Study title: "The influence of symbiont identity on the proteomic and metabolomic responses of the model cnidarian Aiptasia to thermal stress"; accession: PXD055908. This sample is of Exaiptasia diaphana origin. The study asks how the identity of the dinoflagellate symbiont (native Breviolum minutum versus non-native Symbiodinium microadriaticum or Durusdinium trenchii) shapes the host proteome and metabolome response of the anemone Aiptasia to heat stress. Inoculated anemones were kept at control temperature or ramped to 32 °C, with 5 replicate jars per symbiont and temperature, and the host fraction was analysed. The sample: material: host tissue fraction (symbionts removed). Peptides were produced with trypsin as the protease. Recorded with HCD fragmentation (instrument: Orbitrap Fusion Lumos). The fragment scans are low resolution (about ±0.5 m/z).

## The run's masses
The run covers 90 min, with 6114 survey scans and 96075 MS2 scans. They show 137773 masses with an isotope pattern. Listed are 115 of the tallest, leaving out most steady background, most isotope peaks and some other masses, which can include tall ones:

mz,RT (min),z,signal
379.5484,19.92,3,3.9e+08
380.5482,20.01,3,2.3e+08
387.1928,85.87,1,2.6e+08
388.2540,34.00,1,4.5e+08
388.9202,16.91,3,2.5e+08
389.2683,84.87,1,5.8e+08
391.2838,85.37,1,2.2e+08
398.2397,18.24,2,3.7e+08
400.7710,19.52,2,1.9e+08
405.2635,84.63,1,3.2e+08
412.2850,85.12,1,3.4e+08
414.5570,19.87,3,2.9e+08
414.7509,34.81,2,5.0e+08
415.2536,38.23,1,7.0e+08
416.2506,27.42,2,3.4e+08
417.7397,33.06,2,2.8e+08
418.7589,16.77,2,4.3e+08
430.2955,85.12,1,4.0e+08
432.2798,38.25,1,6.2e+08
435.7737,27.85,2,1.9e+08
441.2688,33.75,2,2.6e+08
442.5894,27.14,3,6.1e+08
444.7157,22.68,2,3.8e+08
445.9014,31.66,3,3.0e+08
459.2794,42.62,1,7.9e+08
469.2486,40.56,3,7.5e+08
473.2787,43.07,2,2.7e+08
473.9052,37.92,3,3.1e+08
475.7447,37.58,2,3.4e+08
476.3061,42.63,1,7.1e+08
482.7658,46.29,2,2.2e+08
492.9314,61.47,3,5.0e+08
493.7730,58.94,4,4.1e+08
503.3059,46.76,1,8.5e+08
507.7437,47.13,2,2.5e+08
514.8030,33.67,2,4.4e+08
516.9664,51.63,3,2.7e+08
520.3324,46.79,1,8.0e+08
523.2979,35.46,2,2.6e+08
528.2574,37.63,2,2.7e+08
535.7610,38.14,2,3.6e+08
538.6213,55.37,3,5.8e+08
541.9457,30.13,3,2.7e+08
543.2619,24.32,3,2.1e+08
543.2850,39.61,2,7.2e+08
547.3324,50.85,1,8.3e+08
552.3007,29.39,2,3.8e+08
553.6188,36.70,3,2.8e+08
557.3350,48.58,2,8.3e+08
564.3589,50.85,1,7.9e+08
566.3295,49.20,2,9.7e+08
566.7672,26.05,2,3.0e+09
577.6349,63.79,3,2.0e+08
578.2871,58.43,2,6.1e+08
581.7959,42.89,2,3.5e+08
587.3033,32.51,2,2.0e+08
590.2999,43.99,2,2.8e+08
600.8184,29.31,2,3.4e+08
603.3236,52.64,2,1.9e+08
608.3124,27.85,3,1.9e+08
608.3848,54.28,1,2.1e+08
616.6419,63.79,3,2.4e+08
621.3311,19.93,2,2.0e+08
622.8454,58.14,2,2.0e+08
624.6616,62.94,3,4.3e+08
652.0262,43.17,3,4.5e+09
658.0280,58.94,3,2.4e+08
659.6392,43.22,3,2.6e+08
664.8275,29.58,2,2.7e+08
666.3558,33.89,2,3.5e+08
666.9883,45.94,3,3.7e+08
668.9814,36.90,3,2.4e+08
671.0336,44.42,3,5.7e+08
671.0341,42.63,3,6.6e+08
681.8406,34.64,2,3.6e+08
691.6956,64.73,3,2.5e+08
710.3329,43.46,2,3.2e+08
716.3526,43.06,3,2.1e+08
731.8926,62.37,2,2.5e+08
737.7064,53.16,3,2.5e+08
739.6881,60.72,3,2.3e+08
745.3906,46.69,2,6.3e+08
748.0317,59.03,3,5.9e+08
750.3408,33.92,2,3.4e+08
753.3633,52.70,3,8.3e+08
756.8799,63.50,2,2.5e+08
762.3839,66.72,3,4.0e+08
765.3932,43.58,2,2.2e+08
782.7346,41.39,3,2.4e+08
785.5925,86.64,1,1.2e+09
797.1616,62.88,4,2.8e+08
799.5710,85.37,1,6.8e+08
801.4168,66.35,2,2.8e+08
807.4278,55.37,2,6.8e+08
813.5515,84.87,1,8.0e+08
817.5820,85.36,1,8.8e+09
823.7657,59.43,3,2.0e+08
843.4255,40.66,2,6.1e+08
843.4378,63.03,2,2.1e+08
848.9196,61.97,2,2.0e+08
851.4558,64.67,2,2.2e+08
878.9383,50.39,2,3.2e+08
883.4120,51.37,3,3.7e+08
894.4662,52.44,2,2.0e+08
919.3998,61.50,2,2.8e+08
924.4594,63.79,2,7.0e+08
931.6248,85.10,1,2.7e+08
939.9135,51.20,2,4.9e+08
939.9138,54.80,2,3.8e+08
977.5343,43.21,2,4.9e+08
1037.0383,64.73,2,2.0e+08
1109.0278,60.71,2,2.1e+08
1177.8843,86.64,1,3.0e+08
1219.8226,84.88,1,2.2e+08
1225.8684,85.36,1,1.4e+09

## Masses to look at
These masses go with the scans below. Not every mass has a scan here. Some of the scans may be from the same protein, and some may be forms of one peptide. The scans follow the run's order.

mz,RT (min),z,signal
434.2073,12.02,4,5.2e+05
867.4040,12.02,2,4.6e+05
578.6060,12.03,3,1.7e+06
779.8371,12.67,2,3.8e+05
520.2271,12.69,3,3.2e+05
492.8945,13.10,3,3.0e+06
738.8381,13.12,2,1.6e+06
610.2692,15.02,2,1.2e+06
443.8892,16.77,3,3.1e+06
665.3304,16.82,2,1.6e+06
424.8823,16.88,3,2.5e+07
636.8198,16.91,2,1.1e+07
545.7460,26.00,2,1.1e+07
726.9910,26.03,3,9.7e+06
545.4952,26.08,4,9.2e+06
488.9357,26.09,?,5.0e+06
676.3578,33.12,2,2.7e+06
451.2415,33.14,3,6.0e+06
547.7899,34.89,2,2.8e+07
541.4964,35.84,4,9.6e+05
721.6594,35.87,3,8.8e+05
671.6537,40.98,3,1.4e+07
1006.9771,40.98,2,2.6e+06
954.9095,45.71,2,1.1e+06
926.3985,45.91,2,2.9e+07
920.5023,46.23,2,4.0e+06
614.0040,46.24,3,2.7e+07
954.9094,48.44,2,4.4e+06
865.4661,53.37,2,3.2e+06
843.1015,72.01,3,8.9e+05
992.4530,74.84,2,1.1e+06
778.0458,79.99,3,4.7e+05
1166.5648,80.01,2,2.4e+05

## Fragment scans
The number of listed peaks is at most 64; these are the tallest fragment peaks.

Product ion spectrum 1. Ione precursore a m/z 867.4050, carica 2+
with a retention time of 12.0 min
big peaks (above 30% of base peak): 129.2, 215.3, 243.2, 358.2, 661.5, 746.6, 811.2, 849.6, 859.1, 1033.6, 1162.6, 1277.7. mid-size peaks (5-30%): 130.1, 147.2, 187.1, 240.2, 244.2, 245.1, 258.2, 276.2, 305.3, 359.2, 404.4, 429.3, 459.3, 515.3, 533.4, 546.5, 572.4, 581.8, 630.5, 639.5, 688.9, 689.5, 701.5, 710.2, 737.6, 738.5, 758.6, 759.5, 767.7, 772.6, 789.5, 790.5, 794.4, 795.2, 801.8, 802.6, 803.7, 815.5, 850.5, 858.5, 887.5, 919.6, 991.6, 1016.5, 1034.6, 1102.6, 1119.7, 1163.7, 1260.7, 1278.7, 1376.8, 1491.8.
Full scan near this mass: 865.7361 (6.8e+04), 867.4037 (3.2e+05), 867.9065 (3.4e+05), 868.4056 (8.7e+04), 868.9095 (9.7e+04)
Assignment: IEDVDENEEKEKEK (99%)
Protein: Histidine kinase/HSP90-like ATPase domain-containing protein (A0A913WZW4)
Ion assignments: 147.2 [y1 +K], 276.2 [y2 +E], 404.4 [y3 +K], 533.4 [y4 +E], 661.5 [y5 +K], 790.5 [y6 +E], 919.6 [y7 +E], 1033.6 [y8 +N], 1162.6 [y9 +E], 581.8 [y9^2+], 1277.7 [y10 +D], 639.5 [y10^2+], 1376.8 [y11 +V], 688.9 [y11^2+], 1491.8 [y12 +D], 746.6 [y12^2+], 811.2 [y13^2+ +E], 243.2 [b2 +IE], 358.2 [b3 +D], 572.4 [b5 +VD], 701.5 [b6 +E], 815.5 [b7 +N], 794.4 [b13^2+], 129.2 [y1-H2O], 515.3 [y4-H2O], 1016.5 [y8-NH3], 1260.7 [y10-NH3], 215.3 [a2], 429.3 [a4], 858.5 [p-H2O^2+], 359.2 [b3 M+1], 1034.6 [y8 M+1], 1163.7 [y9 M+1], 1278.7 [y10 M+1]

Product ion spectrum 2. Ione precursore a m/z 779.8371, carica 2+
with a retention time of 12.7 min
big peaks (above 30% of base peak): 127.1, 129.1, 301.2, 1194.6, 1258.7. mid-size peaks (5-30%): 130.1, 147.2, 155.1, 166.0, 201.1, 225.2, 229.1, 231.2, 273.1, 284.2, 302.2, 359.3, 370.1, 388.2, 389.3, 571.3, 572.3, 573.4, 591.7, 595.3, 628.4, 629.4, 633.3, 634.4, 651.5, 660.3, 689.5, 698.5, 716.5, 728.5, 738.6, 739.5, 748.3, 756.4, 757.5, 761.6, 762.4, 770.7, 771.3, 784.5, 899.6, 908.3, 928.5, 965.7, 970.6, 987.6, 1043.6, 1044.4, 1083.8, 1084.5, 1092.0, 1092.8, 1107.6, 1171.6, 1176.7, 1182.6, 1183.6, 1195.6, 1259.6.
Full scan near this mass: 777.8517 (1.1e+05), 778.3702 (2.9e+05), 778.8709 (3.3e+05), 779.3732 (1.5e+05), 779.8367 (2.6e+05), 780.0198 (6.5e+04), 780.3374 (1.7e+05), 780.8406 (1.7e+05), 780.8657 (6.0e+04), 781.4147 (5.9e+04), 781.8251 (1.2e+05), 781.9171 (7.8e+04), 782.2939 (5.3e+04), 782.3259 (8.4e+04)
Assignment: YHSSTSGDEM(ox)TSLK (90%)
Protein: Histidine kinase/HSP90-like ATPase domain-containing protein (A0A913WZW4)
Ion assignments: 147.2 [y1 +K], 595.3 [y5], 1171.6 [y11], 1258.7 [y12 +S], 698.5 [y13^2+ +H], 301.2 [b2 +YH], 388.2 [b3 +S], 129.1 [y1-H2O], 370.1 [b3-H2O], 1194.6 [b11-H2O], 273.1 [a2], 1195.6 [b11-H2O M+1], 1259.6 [y12 M+1]

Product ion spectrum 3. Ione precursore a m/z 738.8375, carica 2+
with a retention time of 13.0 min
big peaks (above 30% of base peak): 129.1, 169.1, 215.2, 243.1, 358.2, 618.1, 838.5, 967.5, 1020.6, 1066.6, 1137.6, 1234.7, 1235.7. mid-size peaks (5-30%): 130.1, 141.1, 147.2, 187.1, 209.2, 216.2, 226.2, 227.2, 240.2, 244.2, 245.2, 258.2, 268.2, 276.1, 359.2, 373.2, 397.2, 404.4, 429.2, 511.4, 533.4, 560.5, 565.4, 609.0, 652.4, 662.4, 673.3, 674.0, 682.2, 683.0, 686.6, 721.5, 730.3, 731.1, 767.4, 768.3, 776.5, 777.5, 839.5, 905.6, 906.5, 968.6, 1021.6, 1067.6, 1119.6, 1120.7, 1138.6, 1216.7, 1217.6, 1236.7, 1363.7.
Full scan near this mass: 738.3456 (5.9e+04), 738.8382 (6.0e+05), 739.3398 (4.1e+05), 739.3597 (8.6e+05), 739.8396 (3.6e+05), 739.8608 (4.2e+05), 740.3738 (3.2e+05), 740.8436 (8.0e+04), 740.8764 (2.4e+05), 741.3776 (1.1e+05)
Relative to scan 1, this peptide measures about 257.13 Da lighter. Recurring here: scan 1's b2, b3, y1, y2, y3 and y4. Shifted by that mass: that scan's y7 to 662.4 (y5 here), y8 to 776.5 (y6 here), y9 to 905.6 (y7 here), y10 to 1020.6 (y8 here), y11 to 1119.6 (y9 here).
Assignment: IEDVDENEEKEK (99%)
Protein: Histidine kinase/HSP90-like ATPase domain-containing protein (A0A913WZW4)
Ion assignments: 147.2 [y1 +K], 276.1 [y2 +E], 404.4 [y3 +K], 533.4 [y4 +E], 662.4 [y5 +E], 776.5 [y6 +N], 905.6 [y7 +E], 1020.6 [y8 +D], 1119.6 [y9 +V], 560.5 [y9^2+], 1234.7 [y10 +D], 618.1 [y10^2+], 1363.7 [y11 +E], 243.1 [b2 +IE], 358.2 [b3 +D], 129.1 [y1-H2O], 258.2 [y2-H2O], 1216.7 [y10-H2O], 1217.6 [y10-NH3], 609.0 [y10-H2O^2+], 226.2 [b2-NH3], 215.2 [a2], 429.2 [a4], 359.2 [b3 M+1], 777.5 [y6 M+1], 906.5 [y7 M+1], 1021.6 [y8 M+1], 1120.7 [y9 M+1], 1235.7 [y10 M+1]

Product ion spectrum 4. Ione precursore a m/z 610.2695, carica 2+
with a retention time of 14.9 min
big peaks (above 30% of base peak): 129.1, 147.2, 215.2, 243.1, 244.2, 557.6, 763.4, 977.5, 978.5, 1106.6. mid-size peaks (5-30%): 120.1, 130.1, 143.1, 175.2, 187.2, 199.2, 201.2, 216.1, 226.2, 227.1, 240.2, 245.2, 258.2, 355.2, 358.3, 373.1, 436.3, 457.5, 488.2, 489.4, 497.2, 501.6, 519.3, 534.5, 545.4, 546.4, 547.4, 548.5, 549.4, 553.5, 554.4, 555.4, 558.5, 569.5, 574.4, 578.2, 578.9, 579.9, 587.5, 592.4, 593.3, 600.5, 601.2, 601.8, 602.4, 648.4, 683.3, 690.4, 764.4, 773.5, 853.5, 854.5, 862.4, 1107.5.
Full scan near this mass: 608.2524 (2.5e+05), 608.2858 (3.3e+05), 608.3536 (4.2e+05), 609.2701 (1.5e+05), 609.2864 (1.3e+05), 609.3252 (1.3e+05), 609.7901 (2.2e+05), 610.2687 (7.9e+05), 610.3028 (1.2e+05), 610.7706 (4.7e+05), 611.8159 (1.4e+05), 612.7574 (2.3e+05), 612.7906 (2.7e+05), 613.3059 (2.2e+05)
Against scan 3, the neutral mass is about 257.14 Da lighter. Shared peaks include that scan's b2, b3 and y1. Shifted by that mass: that scan's y6 to 519.3 (y4 here), y7 to 648.4 (y5 here), y8 to 763.4 (y6 here), y9 to 862.4 (y7 here), y10 to 977.5 (y8 here).
Assignment: IEDVDENEEK (99%)
Protein: Histidine kinase/HSP90-like ATPase domain-containing protein (A0A913WZW4)
Ion assignments: 147.2 [y1 +K], 519.3 [y4 +NEE], 648.4 [y5 +E], 763.4 [y6 +D], 862.4 [y7 +V], 977.5 [y8 +D], 489.4 [y8^2+], 1106.6 [y9 +E], 243.1 [b2 +IE], 358.3 [b3 +D], 129.1 [y1-H2O], 258.2 [y2-H2O], 683.3 [b6-H2O], 215.2 [a2], 601.2 [p-H2O^2+], 764.4 [y6 M+1], 978.5 [y8 M+1], 1107.5 [y9 M+1]

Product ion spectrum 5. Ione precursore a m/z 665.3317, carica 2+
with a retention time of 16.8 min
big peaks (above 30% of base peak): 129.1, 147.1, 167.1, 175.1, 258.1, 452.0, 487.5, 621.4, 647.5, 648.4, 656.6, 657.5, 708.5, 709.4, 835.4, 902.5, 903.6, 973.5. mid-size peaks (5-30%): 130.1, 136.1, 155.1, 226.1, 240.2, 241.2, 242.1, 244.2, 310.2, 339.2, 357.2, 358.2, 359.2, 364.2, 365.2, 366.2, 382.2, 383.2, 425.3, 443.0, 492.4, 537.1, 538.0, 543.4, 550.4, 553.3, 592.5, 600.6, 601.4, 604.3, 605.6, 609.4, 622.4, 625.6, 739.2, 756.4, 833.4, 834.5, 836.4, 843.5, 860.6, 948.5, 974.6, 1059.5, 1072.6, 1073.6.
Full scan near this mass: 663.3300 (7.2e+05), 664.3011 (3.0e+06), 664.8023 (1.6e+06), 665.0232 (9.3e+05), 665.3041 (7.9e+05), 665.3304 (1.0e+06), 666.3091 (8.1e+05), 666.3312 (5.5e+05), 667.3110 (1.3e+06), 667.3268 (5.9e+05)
Assignment: EQVAH(cam)SAFVER (90%)
Protein: Histidine kinase/HSP90-like ATPase domain-containing protein (A0A913WZW4)
Ion assignments: 175.1 [y1 +R], 550.4 [y4 +FVE], 621.4 [y5 +A], 708.5 [y6 +S], 902.5 [y7 +H(cam)], 452.0 [y7^2+], 973.5 [y8 +A], 487.5 [y8^2+], 1072.6 [y9 +V], 537.1 [y9^2+], 258.1 [b2 +EQ], 357.2 [b3 +V], 240.2 [b2-H2O], 339.2 [b3-H2O], 604.3 [b5-H2O or y5-NH3], 656.6 [p-H2O^2+], 903.6 [y7 M+1], 974.6 [y8 M+1], 1073.6 [y9 M+1]

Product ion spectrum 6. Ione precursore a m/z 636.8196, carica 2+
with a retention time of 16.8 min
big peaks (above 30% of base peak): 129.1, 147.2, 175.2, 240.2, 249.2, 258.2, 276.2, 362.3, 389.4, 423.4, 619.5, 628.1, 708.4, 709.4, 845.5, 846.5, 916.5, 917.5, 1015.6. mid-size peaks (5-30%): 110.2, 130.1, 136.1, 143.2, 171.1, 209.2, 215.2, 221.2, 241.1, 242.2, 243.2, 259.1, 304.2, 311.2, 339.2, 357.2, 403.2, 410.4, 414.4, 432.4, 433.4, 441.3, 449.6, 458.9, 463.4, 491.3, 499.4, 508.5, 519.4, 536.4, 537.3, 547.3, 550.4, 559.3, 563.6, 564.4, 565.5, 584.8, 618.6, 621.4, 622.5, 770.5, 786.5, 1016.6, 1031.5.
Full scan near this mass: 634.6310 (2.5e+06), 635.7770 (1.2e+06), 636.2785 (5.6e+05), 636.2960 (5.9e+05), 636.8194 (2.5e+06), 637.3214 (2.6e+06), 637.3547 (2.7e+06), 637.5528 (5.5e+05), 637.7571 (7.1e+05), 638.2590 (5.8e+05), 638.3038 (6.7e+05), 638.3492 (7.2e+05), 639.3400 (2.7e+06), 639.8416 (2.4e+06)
Compared with scan 5, the neutral mass is about 57.02 Da lighter. Shared peaks include scan 5's b2, b3, y1, y4, y5 and y6. Shifted by that mass, divided by the ion's charge: scan 5's y7 to 845.5, y7^2+ to 423.4, y8 to 916.5, y8^2+ to 458.9, y9 to 1015.6.
Assignment: EQVAHSAFVER (99%)
Protein: Histidine kinase/HSP90-like ATPase domain-containing protein (A0A913WZW4)
Ion assignments: 175.2 [y1 +R], 304.2 [y2 +E], 403.2 [y3 +V], 550.4 [y4 +F], 621.4 [y5 +A], 311.2 [y5^2+], 708.4 [y6 +S], 845.5 [y7 +H], 423.4 [y7^2+], 916.5 [y8 +A], 458.9 [y8^2+], 1015.6 [y9 +V], 508.5 [y9^2+], 258.2 [b2 +EQ], 357.2 [b3 +V], 362.3 [b7^2+], 240.2 [b2-H2O], 339.2 [b3-H2O], 547.3 [b5-H2O], 537.3 [a5], 628.1 [p-H2O^2+], 110.2 [imm. H], 622.5 [y5 M+1], 709.4 [y6 M+1], 846.5 [y7 M+1], 917.5 [y8 M+1], 1016.6 [y9 M+1]

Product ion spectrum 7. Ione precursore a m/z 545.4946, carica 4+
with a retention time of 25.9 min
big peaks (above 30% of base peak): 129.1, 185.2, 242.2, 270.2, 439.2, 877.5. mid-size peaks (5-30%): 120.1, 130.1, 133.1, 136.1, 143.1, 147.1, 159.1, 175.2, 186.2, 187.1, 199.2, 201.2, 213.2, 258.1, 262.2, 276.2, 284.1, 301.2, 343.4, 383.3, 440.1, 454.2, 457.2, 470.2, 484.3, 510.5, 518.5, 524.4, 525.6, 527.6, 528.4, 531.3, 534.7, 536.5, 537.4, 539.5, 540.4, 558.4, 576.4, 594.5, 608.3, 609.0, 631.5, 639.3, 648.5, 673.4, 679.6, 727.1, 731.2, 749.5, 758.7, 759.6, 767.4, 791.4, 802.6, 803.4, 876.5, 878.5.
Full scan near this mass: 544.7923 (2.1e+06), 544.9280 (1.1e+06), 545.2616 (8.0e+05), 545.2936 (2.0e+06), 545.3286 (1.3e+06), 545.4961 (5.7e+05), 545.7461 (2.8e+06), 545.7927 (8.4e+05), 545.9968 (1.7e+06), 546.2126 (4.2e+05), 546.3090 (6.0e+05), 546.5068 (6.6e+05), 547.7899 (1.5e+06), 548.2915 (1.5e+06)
Assignment: YHSSTSGDEM(ox)TSLKDYVSR (99%)
Protein: Histidine kinase/HSP90-like ATPase domain-containing protein (A0A913WZW4)
Ion assignments: 175.2 [y1 +R], 262.2 [y2 +S], 524.4 [y4 +YV], 639.3 [y5 +D], 767.4 [y6 +K], 608.3 [y10^2+], 802.6 [y14^2+], 301.2 [b2 +YH], 576.4 [b5 +SST], 749.5 [y6-H2O], 457.2 [b4-H2O], 136.1 [imm. Y]

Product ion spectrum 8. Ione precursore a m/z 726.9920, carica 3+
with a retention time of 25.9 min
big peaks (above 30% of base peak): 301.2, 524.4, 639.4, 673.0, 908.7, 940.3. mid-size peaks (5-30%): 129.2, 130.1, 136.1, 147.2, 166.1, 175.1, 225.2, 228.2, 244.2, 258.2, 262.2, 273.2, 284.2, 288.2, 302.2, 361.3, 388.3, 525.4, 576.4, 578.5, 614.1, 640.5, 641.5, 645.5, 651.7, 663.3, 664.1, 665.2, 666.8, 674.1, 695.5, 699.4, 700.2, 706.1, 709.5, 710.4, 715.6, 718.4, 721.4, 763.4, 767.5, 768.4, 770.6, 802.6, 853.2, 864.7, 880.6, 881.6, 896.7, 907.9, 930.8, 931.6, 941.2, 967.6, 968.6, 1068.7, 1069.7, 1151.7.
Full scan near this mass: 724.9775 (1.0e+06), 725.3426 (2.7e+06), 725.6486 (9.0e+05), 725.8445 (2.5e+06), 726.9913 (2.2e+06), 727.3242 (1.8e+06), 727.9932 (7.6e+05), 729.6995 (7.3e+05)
Same neutral mass as scan 7, at another charge and at about the same time. Shared peaks include that scan's b2, b5, y1, y2, y4, y5, y6 and y14^2+.
Assignment: YHSSTSGDEM(ox)TSLKDYVSR (99%)
Protein: Histidine kinase/HSP90-like ATPase domain-containing protein (A0A913WZW4)
Ion assignments: 175.1 [y1 +R], 262.2 [y2 +S], 361.3 [y3 +V], 524.4 [y4 +Y], 639.4 [y5 +D], 767.5 [y6 +K], 880.6 [y7 +L], 967.6 [y8 +S], 1068.7 [y9 +T], 673.0 [y11^2+ +EM(ox)], 802.6 [y14^2+ +SGD], 853.2 [y15^2+ +T], 896.7 [y16^2+ +S], 940.3 [y17^2+ +S], 301.2 [b2 +YH], 388.3 [b3 +S], 576.4 [b5 +ST], 663.3 [b6 +S], 244.2 [y2-H2O], 273.2 [a2], 136.1 [imm. Y], 525.4 [y4 M+1], 640.5 [y5 M+1], 768.4 [y6 M+1], 881.6 [y7 M+1], 968.6 [y8 M+1], 1069.7 [y9 M+1]

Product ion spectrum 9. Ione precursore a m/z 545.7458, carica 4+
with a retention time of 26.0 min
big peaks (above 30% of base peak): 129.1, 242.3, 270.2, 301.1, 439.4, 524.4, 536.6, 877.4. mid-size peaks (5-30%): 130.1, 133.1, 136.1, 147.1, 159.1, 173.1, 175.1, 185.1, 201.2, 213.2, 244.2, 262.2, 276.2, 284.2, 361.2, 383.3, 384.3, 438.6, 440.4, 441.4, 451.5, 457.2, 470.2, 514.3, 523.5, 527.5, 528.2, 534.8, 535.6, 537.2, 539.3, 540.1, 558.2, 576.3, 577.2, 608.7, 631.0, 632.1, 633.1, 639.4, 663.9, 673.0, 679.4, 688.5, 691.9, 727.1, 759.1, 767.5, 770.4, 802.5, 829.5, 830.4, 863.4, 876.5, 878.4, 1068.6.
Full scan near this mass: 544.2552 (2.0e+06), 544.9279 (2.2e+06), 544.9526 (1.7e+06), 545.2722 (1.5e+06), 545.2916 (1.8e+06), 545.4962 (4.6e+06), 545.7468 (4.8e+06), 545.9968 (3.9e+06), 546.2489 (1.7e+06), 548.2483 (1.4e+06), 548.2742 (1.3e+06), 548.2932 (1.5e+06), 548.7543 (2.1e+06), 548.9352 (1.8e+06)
Assignment: YHSSTSGDEM(ox)TSLKDYVSR picked at isotope +1 (99%)
Protein: Histidine kinase/HSP90-like ATPase domain-containing protein (A0A913WZW4)
Ion assignments: 175.1 [y1 +R], 262.2 [y2 +S], 361.2 [y3 +V], 524.4 [y4 +Y], 639.4 [y5 +D], 767.5 [y6 +K], 384.3 [y6^2+], 1068.6 [y9 +TSL], 534.8 [y9^2+], 608.7 [y10^2+ +M(ox)], 759.1 [y13^2+ +GDE], 802.5 [y14^2+ +S], 301.1 [b2 +YH], 576.3 [b5 +SST], 457.2 [b4-H2O], 673.0 [y11^2+ or y18^3+], 136.1 [imm. Y]

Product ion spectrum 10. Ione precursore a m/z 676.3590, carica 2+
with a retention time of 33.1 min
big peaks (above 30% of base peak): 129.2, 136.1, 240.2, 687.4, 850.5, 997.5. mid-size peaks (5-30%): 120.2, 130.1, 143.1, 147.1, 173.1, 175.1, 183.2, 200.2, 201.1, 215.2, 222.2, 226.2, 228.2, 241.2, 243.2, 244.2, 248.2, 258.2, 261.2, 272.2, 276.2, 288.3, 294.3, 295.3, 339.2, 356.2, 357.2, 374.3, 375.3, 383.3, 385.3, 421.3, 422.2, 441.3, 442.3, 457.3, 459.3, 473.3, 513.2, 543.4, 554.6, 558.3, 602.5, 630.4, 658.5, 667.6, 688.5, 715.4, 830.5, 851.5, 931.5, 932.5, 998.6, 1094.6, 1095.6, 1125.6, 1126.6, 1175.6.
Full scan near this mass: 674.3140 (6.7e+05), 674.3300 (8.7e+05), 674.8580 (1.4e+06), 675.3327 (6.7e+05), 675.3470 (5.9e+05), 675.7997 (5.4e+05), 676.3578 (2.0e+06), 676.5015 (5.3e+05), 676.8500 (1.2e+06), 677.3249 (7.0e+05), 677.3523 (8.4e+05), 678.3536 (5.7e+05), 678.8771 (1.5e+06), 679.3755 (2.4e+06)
Assignment: EKYTDLEVLNK (95%)
Protein: Histidine kinase/HSP90-like ATPase domain-containing protein (A0A913WZW4)
Ion assignments: 147.1 [y1 +K], 261.2 [y2 +N], 374.3 [y3 +L], 473.3 [y4 +V], 602.5 [y5 +E], 715.4 [y6 +L], 830.5 [y7 +D], 931.5 [y8 +T], 1094.6 [y9 +Y], 258.2 [b2 +EK], 421.3 [b3 +Y], 129.2 [y1-H2O], 243.2 [y2-H2O], 356.2 [y3-H2O], 240.2 [b2-H2O], 667.6 [p-H2O^2+], 136.1 [imm. Y], 932.5 [y8 M+1], 1095.6 [y9 M+1]

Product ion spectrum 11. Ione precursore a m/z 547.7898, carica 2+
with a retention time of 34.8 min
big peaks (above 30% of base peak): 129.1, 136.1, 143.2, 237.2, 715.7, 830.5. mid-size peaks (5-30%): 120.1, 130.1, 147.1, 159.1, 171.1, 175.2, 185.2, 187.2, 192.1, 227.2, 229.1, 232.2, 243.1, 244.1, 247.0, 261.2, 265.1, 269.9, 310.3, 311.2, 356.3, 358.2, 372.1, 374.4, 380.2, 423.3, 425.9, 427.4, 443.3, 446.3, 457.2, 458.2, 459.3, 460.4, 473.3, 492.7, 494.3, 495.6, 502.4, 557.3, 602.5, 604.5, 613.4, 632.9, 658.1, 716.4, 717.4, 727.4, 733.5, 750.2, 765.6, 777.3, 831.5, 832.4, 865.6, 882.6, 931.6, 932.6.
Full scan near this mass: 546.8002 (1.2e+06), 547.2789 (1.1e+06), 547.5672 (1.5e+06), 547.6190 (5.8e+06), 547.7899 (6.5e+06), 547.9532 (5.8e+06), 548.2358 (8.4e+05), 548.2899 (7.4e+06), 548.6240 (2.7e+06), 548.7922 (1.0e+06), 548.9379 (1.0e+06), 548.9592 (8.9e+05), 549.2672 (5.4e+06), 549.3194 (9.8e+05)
Against scan 10, the neutral mass is about 257.14 Da lighter. The peaks in common include scan 10's y1, y2, y3, y4, y5, y6, y7 and y8.
Assignment: YTDLEVLNK (99%)
Protein: Histidine kinase/HSP90-like ATPase domain-containing protein (A0A913WZW4)
Ion assignments: 147.1 [y1 +K], 261.2 [y2 +N], 374.4 [y3 +L], 473.3 [y4 +V], 602.5 [y5 +E], 715.7 [y6 +L], 830.5 [y7 +D], 931.6 [y8 +T], 265.1 [b2 +YT], 380.2 [b3 +D], 129.1 [y1-H2O], 356.3 [y3-H2O], 604.5 [b5-H2O], 237.2 [a2], 831.5 [y7 M+1]

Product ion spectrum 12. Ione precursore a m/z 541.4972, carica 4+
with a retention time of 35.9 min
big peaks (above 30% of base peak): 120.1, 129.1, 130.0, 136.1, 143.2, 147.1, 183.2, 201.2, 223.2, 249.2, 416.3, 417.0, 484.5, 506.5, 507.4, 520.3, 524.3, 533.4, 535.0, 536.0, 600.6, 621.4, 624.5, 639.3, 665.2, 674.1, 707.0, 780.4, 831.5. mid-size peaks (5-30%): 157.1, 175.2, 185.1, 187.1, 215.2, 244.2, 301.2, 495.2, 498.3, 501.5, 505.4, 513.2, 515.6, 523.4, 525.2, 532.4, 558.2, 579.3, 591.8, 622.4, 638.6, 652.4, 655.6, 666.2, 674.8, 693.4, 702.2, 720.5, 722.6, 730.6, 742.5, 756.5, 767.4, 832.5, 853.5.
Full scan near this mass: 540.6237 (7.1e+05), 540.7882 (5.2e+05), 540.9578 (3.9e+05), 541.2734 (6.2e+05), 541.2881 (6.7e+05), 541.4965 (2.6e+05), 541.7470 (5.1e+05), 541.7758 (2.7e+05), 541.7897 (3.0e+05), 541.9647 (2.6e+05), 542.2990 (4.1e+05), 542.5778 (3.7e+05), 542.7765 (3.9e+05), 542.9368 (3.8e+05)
Against scan 7, the neutral mass is about 15.99 Da lighter. The peaks in common include scan 7's b2, y1, y4, y5 and y6. Moved by the same mass, divided by the ion's charge: scan 7's y10^2+ to 600.6.
Assignment: YHSSTSGDEMTSLKDYVSR (99%)
Protein: Histidine kinase/HSP90-like ATPase domain-containing protein (A0A913WZW4)
Ion assignments: 175.2 [y1 +R], 524.3 [y4 +YVS], 639.3 [y5 +D], 767.4 [y6 +K], 484.5 [y8^2+ +SL], 535.0 [y9^2+ +T], 600.6 [y10^2+ +M], 665.2 [y11^2+ +E], 722.6 [y12^2+ +D], 301.2 [b2 +YH], 157.1 [y1-H2O], 244.2 [y2-H2O], 558.2 [b5-H2O], 702.2 [b7-H2O], 136.1 [imm. Y], 525.2 [y4 M+1]

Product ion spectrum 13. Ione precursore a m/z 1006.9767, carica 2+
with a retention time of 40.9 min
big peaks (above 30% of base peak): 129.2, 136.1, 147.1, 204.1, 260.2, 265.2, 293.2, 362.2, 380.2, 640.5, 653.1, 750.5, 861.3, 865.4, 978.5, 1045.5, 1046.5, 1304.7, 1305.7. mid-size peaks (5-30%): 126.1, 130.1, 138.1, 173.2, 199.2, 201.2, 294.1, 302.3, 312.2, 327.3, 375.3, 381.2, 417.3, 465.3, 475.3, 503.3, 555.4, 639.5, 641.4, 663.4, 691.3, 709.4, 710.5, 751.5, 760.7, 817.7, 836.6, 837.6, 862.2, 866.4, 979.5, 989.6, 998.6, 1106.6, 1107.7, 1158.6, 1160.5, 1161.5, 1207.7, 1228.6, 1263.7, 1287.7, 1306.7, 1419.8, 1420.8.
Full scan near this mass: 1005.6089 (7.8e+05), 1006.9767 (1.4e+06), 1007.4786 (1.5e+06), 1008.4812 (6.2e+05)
Assignment: YESLTDPTKLDSC(cam)QDLK (99%)
Protein: Histidine kinase/HSP90-like ATPase domain-containing protein (A0A913WZW4)
Ion assignments: 147.1 [y1 +K], 260.2 [y2 +L], 375.3 [y3 +D], 503.3 [y4 +Q], 663.4 [y5 +C(cam)], 750.5 [y6 +S], 865.4 [y7 +D], 978.5 [y8 +L], 1106.6 [y9 +K], 1207.7 [y10 +T], 1304.7 [y11 +P], 653.1 [y11^2+], 1419.8 [y12 +D], 817.7 [y14^2+ +LT], 861.3 [y15^2+ +S], 293.2 [b2 +YE], 380.2 [b3 +S], 709.4 [b6 +LTD], 1263.7 [b11], 129.2 [y1-H2O], 1287.7 [y11-NH3], 362.2 [b3-H2O], 475.3 [b4-H2O], 691.3 [b6-H2O], 265.2 [a2], 465.3 [a4], 381.2 [b3 M+1], 751.5 [y6 M+1], 866.4 [y7 M+1], 979.5 [y8 M+1], 1107.7 [y9 M+1], 1305.7 [y11 M+1], 1420.8 [y12 M+1]

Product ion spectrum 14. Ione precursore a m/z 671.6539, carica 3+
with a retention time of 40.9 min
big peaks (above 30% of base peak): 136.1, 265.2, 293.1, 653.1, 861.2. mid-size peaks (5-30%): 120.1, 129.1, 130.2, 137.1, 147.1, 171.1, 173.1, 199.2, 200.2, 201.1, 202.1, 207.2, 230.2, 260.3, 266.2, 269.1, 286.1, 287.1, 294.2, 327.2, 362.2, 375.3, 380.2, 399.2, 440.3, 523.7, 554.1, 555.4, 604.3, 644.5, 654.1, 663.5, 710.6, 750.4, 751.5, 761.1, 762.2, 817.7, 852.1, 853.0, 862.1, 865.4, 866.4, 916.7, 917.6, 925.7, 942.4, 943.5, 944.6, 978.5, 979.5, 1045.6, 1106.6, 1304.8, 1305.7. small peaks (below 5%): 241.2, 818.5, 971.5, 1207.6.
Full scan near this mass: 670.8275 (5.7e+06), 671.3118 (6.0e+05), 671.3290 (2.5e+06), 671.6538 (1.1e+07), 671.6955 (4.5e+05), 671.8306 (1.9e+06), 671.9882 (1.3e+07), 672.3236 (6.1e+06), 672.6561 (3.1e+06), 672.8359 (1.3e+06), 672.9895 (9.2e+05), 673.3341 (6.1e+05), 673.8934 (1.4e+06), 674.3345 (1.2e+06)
Same neutral mass as scan 13, at another charge and at about the same time. Recurring here: that scan's y7, y8, y9, y10, y11, y11^2+, y14^2+ and y15^2+.
Assignment: YESLTDPTKLDSC(cam)QDLK (99%)
Protein: Histidine kinase/HSP90-like ATPase domain-containing protein (A0A913WZW4)
Ion assignments: 147.1 [y1 +K], 260.3 [y2 +L], 375.3 [y3 +D], 663.5 [y5 +C(cam)Q], 750.4 [y6 +S], 865.4 [y7 +D], 978.5 [y8 +L], 1106.6 [y9 +K], 554.1 [y9^2+], 1207.6 [y10 +T], 604.3 [y10^2+], 1304.8 [y11 +P], 653.1 [y11^2+], 710.6 [y12^2+ +D], 761.1 [y13^2+ +T], 817.7 [y14^2+ +L], 861.2 [y15^2+ +S], 925.7 [y16^2+ +E], 293.1 [b2 +YE], 380.2 [b3 +S], 129.1 [y1-H2O], 852.1 [y15-H2O^2+], 362.2 [b3-H2O], 265.2 [a2], 136.1 [imm. Y], 751.5 [y6 M+1], 979.5 [y8 M+1], 1305.7 [y11 M+1]

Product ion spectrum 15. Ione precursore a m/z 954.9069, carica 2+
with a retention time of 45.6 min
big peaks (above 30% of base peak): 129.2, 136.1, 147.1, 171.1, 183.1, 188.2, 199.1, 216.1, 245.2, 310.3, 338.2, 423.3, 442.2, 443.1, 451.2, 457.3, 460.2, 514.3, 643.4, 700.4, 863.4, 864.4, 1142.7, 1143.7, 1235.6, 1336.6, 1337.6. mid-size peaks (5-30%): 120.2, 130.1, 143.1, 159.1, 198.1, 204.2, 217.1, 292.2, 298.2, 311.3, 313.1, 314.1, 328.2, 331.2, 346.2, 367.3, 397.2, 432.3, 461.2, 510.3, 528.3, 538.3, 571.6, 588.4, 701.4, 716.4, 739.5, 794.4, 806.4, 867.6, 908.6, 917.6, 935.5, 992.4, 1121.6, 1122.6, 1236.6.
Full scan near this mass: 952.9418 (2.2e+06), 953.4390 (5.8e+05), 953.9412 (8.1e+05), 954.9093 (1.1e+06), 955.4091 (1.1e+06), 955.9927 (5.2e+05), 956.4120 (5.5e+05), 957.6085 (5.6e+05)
Assignment: NTDEITNEEYGE(cam)FYK (60%); or NTDEITNE(cam)EYGEFYK (5%); or NTDEITNEE(cam)YGEFYK (5%)
Protein: Histidine kinase/HSP90-like ATPase domain-containing protein (A0A913WZW4), if the peptide is right
Ion assignments (top candidate): 147.1 [y1 +K], 310.3 [y2 +Y], 457.3 [y3 +F], 643.4 [y4 +E(cam)], 700.4 [y5 +G], 863.4 [y6 +Y], 992.4 [y7 +E], 1121.6 [y8 +E], 1235.6 [y9 +N], 1336.6 [y10 +T], 216.1 [b2 +NT], 331.2 [b3 +D], 460.2 [b4 +E], 129.2 [y1-H2O], 292.2 [y2-H2O], 716.4 [y11-H2O^2+], 198.1 [b2-H2O], 199.1 [b2-NH3], 313.1 [b3-H2O], 314.1 [b3-NH3], 442.2 [b4-H2O], 188.2 [a2], 432.3 [a4], 120.2 [imm. F], 136.1 [imm. Y], 461.2 [b4 M+1], 701.4 [y5 M+1], 1236.6 [y9 M+1], 1337.6 [y10 M+1]

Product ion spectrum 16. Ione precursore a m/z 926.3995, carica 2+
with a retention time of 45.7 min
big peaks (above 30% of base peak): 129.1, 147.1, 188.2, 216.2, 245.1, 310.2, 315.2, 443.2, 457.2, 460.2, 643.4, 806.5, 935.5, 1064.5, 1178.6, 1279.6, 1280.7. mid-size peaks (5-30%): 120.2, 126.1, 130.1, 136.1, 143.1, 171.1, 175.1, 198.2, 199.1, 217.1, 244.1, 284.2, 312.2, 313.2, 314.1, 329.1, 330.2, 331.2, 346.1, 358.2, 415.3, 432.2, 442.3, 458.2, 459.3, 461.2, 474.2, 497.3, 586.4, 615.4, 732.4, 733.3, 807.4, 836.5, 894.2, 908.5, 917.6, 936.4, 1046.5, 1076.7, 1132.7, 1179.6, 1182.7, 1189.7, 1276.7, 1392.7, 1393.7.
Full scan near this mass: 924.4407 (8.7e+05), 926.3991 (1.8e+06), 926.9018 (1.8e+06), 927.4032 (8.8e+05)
Assignment: NTDEITNEEYGEFYK (99%)
Protein: Histidine kinase/HSP90-like ATPase domain-containing protein (A0A913WZW4)
Ion assignments: 147.1 [y1 +K], 310.2 [y2 +Y], 457.2 [y3 +F], 586.4 [y4 +E], 643.4 [y5 +G], 806.5 [y6 +Y], 935.5 [y7 +E], 1064.5 [y8 +E], 1178.6 [y9 +N], 1279.6 [y10 +T], 1392.7 [y11 +I], 216.2 [b2 +NT], 331.2 [b3 +D], 460.2 [b4 +E], 1046.5 [b9], 129.1 [y1-H2O], 198.2 [b2-H2O], 199.1 [b2-NH3], 313.2 [b3-H2O], 314.1 [b3-NH3], 442.3 [b4-H2O], 443.2 [b4-NH3], 188.2 [a2], 432.2 [a4], 120.2 [imm. F], 136.1 [imm. Y], 458.2 [y3 M+1], 461.2 [b4 M+1], 807.4 [y6 M+1], 936.4 [y7 M+1], 1179.6 [y9 M+1], 1280.7 [y10 M+1], 1393.7 [y11 M+1]

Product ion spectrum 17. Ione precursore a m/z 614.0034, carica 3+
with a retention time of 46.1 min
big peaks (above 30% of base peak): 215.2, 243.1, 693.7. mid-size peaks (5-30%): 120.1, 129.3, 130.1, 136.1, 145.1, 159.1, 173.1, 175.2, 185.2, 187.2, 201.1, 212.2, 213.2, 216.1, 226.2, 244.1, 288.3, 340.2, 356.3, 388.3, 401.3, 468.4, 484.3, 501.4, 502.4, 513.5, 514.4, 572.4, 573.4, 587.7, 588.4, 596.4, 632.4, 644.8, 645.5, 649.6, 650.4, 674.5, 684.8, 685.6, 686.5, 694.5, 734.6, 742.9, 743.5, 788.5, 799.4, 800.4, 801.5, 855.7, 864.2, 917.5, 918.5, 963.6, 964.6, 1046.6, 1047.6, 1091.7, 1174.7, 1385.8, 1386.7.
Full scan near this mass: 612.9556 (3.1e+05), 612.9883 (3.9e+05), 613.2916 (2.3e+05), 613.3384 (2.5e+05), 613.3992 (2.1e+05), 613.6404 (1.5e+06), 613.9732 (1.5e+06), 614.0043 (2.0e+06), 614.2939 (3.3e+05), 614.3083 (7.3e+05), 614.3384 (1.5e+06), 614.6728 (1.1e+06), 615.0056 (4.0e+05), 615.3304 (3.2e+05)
Assignment: IEIVPNKEENC(cam)LIIR (99%)
Protein: Histidine kinase/HSP90-like ATPase domain-containing protein (A0A913WZW4)
Ion assignments: 175.2 [y1 +R], 288.3 [y2 +I], 401.3 [y3 +I], 201.1 [y3^2+], 514.4 [y4 +L], 674.5 [y5 +C(cam)], 788.5 [y6 +N], 917.5 [y7 +E], 1046.6 [y8 +E], 1174.7 [y9 +K], 587.7 [y9^2+], 644.8 [y10^2+ +N], 1385.8 [y11 +P], 693.7 [y11^2+], 742.9 [y12^2+ +V], 799.4 [y13^2+ +I], 864.2 [y14^2+ +E], 243.1 [b2 +IE], 356.3 [b3 +I], 215.2 [a2], 918.5 [y7 M+1], 1047.6 [y8 M+1], 1386.7 [y11 M+1]

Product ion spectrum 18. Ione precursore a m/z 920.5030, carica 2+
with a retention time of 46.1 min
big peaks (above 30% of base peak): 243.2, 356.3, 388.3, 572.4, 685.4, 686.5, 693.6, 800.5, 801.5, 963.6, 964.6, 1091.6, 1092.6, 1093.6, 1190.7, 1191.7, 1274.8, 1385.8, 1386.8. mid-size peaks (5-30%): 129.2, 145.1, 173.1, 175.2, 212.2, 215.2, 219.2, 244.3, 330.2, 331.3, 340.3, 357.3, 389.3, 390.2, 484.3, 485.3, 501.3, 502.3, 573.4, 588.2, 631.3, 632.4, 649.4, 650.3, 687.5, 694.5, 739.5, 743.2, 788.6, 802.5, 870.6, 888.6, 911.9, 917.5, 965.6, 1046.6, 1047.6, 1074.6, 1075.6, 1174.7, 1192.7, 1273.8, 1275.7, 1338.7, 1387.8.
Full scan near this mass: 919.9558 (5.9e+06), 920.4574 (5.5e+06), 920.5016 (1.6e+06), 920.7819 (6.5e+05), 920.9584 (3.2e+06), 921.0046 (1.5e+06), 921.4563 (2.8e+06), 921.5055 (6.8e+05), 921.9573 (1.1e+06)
Same neutral mass as scan 17, in a different charge state and at about the same time. Shared peaks include scan 17's y1, y6, y7, y8, y9, y11, y11^2+ and y12^2+.
Assignment: IEIVPNKEENC(cam)LIIR (99%)
Protein: Histidine kinase/HSP90-like ATPase domain-containing protein (A0A913WZW4)
Ion assignments: 175.2 [y1 +R], 788.6 [y6], 917.5 [y7 +E], 1046.6 [y8 +E], 1174.7 [y9 +K], 1385.8 [y11 +PN], 693.6 [y11^2+], 743.2 [y12^2+ +V], 243.2 [b2 +IE], 356.3 [b3 +I], 649.4 [b6-NH3], 215.2 [a2], 911.9 [p-H2O^2+], 357.3 [b3 M+1], 1047.6 [y8 M+1], 1386.8 [y11 M+1]

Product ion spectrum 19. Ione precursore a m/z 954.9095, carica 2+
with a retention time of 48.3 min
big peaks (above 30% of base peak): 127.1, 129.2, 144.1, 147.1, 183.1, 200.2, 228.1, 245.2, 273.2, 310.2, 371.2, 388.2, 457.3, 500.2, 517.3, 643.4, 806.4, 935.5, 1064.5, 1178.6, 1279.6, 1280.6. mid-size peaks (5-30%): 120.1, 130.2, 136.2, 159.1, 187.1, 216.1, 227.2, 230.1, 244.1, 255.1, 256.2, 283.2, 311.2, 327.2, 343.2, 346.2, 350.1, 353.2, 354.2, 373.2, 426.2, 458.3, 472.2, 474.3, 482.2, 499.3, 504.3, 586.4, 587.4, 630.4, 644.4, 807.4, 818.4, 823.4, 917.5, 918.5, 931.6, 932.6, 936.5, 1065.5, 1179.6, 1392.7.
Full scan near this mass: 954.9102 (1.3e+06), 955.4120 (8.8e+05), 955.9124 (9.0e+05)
Assignment: (cam)-NTDEITNEEYGEFYK (35%)
Protein: Histidine kinase/HSP90-like ATPase domain-containing protein (A0A913WZW4), if the peptide is right
Ion assignments: 147.1 [y1 +K], 310.2 [y2 +Y], 457.3 [y3 +F], 586.4 [y4 +E], 643.4 [y5 +G], 806.4 [y6 +Y], 935.5 [y7 +E], 1064.5 [y8 +E], 1178.6 [y9 +N], 1279.6 [y10 +T], 1392.7 [y11 +I], 273.2 [b2 +(cam)-NT], 388.2 [b3 +D], 517.3 [b4 +E], 630.4 [b5 +I], 129.2 [y1-H2O], 917.5 [y7-H2O], 918.5 [y7-NH3], 255.1 [b2-H2O], 371.2 [b3-NH3], 499.3 [b4-H2O], 500.2 [b4-NH3], 144.1 [a1], 245.2 [a2], 120.1 [imm. F], 136.2 [imm. Y], 458.3 [y3 M+1], 644.4 [y5 M+1], 807.4 [y6 M+1], 936.5 [y7 M+1], 1065.5 [y8 M+1], 1179.6 [y9 M+1], 1280.6 [y10 M+1]

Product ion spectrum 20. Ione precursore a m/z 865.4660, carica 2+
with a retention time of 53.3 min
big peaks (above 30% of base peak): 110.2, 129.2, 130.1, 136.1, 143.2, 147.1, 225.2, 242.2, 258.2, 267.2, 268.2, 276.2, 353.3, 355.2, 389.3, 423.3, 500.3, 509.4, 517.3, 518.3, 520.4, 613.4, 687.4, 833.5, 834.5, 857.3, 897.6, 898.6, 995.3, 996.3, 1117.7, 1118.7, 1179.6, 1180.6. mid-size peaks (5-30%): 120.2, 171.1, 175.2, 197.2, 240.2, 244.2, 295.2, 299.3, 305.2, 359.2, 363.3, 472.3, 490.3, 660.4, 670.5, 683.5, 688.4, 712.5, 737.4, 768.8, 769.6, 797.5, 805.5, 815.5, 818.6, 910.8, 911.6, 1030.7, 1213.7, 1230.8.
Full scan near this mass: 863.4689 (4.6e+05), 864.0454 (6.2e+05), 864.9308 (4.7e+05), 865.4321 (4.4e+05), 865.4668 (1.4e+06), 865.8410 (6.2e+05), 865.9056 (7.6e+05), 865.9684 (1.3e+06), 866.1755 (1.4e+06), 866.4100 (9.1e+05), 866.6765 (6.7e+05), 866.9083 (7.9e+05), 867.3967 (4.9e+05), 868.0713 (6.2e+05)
Assignment: HSQFIGYPIGLQLEK (99%)
Protein: Histidine kinase/HSP90-like ATPase domain-containing protein (A0A913WZW4)
Ion assignments: 147.1 [y1 +K], 276.2 [y2 +E], 389.3 [y3 +L], 517.3 [y4 +Q], 687.4 [y6 +GL], 897.6 [y8 +PI], 1117.7 [y10 +GY], 1230.8 [y11 +I], 225.2 [b2 +HS], 353.3 [b3 +Q], 500.3 [b4 +F], 613.4 [b5 +I], 670.5 [b6 +G], 833.5 [b7 +Y], 1213.7 [b11], 129.2 [y1-H2O], 815.5 [b7-H2O], 197.2 [a2], 472.3 [a4], 805.5 [a7], 120.2 [imm. F], 136.1 [imm. Y], 688.4 [y6 M+1], 834.5 [b7 M+1], 898.6 [y8 M+1], 1118.7 [y10 M+1]

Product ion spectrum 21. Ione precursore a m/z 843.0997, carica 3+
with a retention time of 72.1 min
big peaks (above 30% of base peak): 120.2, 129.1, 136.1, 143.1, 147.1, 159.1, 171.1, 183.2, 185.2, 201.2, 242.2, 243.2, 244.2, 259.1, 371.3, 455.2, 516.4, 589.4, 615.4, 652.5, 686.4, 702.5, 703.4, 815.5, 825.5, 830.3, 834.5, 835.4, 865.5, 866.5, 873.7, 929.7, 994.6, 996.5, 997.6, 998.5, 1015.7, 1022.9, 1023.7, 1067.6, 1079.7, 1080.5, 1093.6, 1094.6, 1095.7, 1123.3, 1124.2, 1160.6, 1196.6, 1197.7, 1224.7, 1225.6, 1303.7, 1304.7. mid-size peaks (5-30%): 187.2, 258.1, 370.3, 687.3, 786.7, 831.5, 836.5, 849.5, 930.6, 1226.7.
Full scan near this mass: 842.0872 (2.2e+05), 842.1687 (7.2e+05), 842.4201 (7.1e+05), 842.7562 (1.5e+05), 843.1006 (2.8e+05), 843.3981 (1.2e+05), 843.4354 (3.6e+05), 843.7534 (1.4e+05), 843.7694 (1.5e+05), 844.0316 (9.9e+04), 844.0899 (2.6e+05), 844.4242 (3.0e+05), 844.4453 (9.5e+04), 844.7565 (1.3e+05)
Assignment: RGFEVLYMVEPIDEYAVQQLK (99%)
Protein: Histidine kinase/HSP90-like ATPase domain-containing protein (A0A913WZW4)
Ion assignments: 147.1 [y1 +K], 516.4 [y4 +QQL], 615.4 [y5 +V], 686.4 [y6 +A], 849.5 [y7 +Y], 1093.6 [y9 +DE], 1303.7 [y11 +PI], 652.5 [y11^2+], 589.4 [b5], 702.5 [b6 +L], 865.5 [b7 +Y], 996.5 [b8 +M], 1095.7 [b9 +V], 1224.7 [b10 +E], 370.3 [y3-H2O], 129.1 [a1 or y1-H2O], 120.2 [imm. F], 136.1 [imm. Y], 866.5 [b7 M+1], 997.6 [b8 M+1], 1094.6 [y9 M+1], 1225.6 [b10 M+1], 1304.7 [y11 M+1]

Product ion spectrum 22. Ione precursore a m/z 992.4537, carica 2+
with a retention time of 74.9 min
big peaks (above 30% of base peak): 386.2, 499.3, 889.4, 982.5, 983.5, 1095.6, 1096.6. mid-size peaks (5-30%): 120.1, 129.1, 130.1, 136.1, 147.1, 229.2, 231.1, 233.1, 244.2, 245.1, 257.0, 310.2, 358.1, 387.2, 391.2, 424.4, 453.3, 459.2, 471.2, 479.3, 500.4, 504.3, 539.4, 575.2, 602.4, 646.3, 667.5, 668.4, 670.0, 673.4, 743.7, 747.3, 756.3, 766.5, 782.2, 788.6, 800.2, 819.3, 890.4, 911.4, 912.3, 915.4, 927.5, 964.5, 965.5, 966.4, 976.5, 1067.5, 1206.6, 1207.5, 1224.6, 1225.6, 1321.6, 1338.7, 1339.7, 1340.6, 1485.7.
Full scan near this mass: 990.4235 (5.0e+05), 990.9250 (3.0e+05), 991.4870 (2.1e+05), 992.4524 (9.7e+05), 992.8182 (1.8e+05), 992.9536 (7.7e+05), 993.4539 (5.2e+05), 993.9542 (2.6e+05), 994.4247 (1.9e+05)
Assignment: C(pyrocam)LELFNEIAEDKDNYK (75%)
Protein: Histidine kinase/HSP90-like ATPase domain-containing protein (A0A913WZW4), if the peptide is right
Ion assignments: 147.1 [y1 +K], 310.2 [y2 +Y], 424.4 [y3 +N], 539.4 [y4 +D], 667.5 [y5 +K], 911.4 [y7 +ED], 982.5 [y8 +A], 1095.6 [y9 +I], 1224.6 [y10 +E], 1338.7 [y11 +N], 670.0 [y11^2+], 1485.7 [y12 +F], 743.7 [y12^2+], 800.2 [y13^2+ +L], 257.0 [b2 +C(pyrocam)L], 386.2 [b3 +E], 499.3 [b4 +L], 646.3 [b5 +F], 889.4 [b7 +NE], 129.1 [y1-H2O], 130.1 [y1-NH3], 964.5 [y8-H2O], 1206.6 [y10-H2O], 1321.6 [y11-NH3], 229.2 [a2], 358.1 [a3], 471.2 [a4], 120.1 [imm. F], 136.1 [imm. Y], 387.2 [b3 M+1], 500.4 [b4 M+1], 890.4 [b7 M+1], 912.3 [y7 M+1], 1096.6 [y9 M+1], 1225.6 [y10 M+1], 1339.7 [y11 M+1]

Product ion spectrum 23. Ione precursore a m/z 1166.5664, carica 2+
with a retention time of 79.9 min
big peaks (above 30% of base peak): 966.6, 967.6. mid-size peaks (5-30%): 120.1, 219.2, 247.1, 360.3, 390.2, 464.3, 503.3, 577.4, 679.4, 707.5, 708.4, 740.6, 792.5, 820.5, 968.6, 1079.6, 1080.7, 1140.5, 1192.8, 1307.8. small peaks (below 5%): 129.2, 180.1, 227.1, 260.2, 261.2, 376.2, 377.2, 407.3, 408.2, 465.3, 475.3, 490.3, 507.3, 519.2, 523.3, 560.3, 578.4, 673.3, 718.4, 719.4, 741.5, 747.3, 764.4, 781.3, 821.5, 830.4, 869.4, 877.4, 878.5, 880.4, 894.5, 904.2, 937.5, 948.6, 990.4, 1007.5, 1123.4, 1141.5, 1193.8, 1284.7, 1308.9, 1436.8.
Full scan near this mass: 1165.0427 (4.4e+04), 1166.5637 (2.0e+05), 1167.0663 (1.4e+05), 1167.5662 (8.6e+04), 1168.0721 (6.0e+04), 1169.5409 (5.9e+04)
Assignment: VFIM(ox)DNC(cam)EDLIPEYLGFIK (99%)
Protein: Histidine kinase/HSP90-like ATPase domain-containing protein (A0A913WZW4)
Ion assignments: 260.2 [y2 +IK], 407.3 [y3 +F], 464.3 [y4 +G], 577.4 [y5 +L], 740.6 [y6 +Y], 869.4 [y7 +E], 966.6 [y8 +P], 1079.6 [y9 +I], 1192.8 [y10 +L], 1307.8 [y11 +D], 1436.8 [y12 +E], 247.1 [b2 +VF], 360.3 [b3 +I], 507.3 [b4 +M(ox)], 1140.5 [b9], 129.2 [y1-H2O], 390.2 [y3-NH3], 560.3 [y5-NH3], 948.6 [y8-H2O], 490.3 [b4-NH3], 718.4 [b6-H2O], 719.4 [b6-NH3], 1007.5 [b8-H2O], 1123.4 [b9-NH3], 219.2 [a2], 120.1 [imm. F], 465.3 [y4 M+1], 578.4 [y5 M+1], 741.5 [y6 M+1], 967.6 [y8 M+1], 1080.7 [y9 M+1], 1141.5 [b9 M+1], 1193.8 [y10 M+1], 1308.9 [y11 M+1]

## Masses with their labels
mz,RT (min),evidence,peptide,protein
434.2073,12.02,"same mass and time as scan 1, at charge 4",IEDVDENEEKEKEK,Histidine kinase/HSP90-like ATPase domain-containing protein (A0A913WZW4)
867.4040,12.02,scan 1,IEDVDENEEKEKEK,Histidine kinase/HSP90-like ATPase domain-containing protein (A0A913WZW4)
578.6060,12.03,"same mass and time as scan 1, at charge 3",IEDVDENEEKEKEK,Histidine kinase/HSP90-like ATPase domain-containing protein (A0A913WZW4)
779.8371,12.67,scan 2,YHSSTSGDEM(ox)TSLK,Histidine kinase/HSP90-like ATPase domain-containing protein (A0A913WZW4)
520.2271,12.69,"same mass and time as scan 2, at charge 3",YHSSTSGDEM(ox)TSLK,Histidine kinase/HSP90-like ATPase domain-containing protein (A0A913WZW4)
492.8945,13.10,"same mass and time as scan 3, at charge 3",IEDVDENEEKEK,Histidine kinase/HSP90-like ATPase domain-containing protein (A0A913WZW4)
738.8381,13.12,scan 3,IEDVDENEEKEK,Histidine kinase/HSP90-like ATPase domain-containing protein (A0A913WZW4)
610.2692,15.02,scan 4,IEDVDENEEK,Histidine kinase/HSP90-like ATPase domain-containing protein (A0A913WZW4)
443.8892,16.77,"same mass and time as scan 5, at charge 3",EQVAH(cam)SAFVER,Histidine kinase/HSP90-like ATPase domain-containing protein (A0A913WZW4)
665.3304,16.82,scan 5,EQVAH(cam)SAFVER,Histidine kinase/HSP90-like ATPase domain-containing protein (A0A913WZW4)
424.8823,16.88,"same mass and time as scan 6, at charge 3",EQVAHSAFVER,Histidine kinase/HSP90-like ATPase domain-containing protein (A0A913WZW4)
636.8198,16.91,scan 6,EQVAHSAFVER,Histidine kinase/HSP90-like ATPase domain-containing protein (A0A913WZW4)
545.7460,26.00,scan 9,YHSSTSGDEM(ox)TSLKDYVSR picked at isotope +1,Histidine kinase/HSP90-like ATPase domain-containing protein (A0A913WZW4)
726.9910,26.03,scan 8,YHSSTSGDEM(ox)TSLKDYVSR,Histidine kinase/HSP90-like ATPase domain-containing protein (A0A913WZW4)
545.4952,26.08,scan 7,YHSSTSGDEM(ox)TSLKDYVSR,Histidine kinase/HSP90-like ATPase domain-containing protein (A0A913WZW4)
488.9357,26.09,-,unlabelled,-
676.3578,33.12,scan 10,EKYTDLEVLNK,Histidine kinase/HSP90-like ATPase domain-containing protein (A0A913WZW4)
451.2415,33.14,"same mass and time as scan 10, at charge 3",EKYTDLEVLNK,Histidine kinase/HSP90-like ATPase domain-containing protein (A0A913WZW4)
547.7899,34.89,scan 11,YTDLEVLNK,Histidine kinase/HSP90-like ATPase domain-containing protein (A0A913WZW4)
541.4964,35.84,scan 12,YHSSTSGDEMTSLKDYVSR,Histidine kinase/HSP90-like ATPase domain-containing protein (A0A913WZW4)
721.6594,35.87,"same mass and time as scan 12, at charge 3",YHSSTSGDEMTSLKDYVSR,Histidine kinase/HSP90-like ATPase domain-containing protein (A0A913WZW4)
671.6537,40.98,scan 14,YESLTDPTKLDSC(cam)QDLK,Histidine kinase/HSP90-like ATPase domain-containing protein (A0A913WZW4)
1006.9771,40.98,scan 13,YESLTDPTKLDSC(cam)QDLK,Histidine kinase/HSP90-like ATPase domain-containing protein (A0A913WZW4)
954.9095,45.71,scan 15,NTDEITNEEYGE(cam)FYK (uncertain),"Histidine kinase/HSP90-like ATPase domain-containing protein (A0A913WZW4), if the peptide is right"
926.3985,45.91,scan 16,NTDEITNEEYGEFYK,Histidine kinase/HSP90-like ATPase domain-containing protein (A0A913WZW4)
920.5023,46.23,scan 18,IEIVPNKEENC(cam)LIIR,Histidine kinase/HSP90-like ATPase domain-containing protein (A0A913WZW4)
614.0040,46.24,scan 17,IEIVPNKEENC(cam)LIIR,Histidine kinase/HSP90-like ATPase domain-containing protein (A0A913WZW4)
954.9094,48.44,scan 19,(cam)-NTDEITNEEYGEFYK (only a guess),"Histidine kinase/HSP90-like ATPase domain-containing protein (A0A913WZW4), if the peptide is right"
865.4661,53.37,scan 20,HSQFIGYPIGLQLEK,Histidine kinase/HSP90-like ATPase domain-containing protein (A0A913WZW4)
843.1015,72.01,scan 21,RGFEVLYMVEPIDEYAVQQLK,Histidine kinase/HSP90-like ATPase domain-containing protein (A0A913WZW4)
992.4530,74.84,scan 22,C(pyrocam)LELFNEIAEDKDNYK (uncertain),"Histidine kinase/HSP90-like ATPase domain-containing protein (A0A913WZW4), if the peptide is right"
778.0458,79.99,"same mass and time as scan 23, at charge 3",VFIM(ox)DNC(cam)EDLIPEYLGFIK,Histidine kinase/HSP90-like ATPase domain-containing protein (A0A913WZW4)
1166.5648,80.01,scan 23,VFIM(ox)DNC(cam)EDLIPEYLGFIK,Histidine kinase/HSP90-like ATPase domain-containing protein (A0A913WZW4)

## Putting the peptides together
- Scans 1, 2, 3, 4, 5, 6, 7, 8, 9, 10, 11, 12, 13, 14, 16, 17, 18, 20, 21 and 23: 14 peptides of Histidine kinase/HSP90-like ATPase domain-containing protein (A0A913WZW4). These scans cover residues 60-91, 209-223, 254-267, 274-284, 292-306, 360-378, 457-475, 492-502 and 506-526 of its 726 residues. Scans 15, 19 and 22 may belong here too.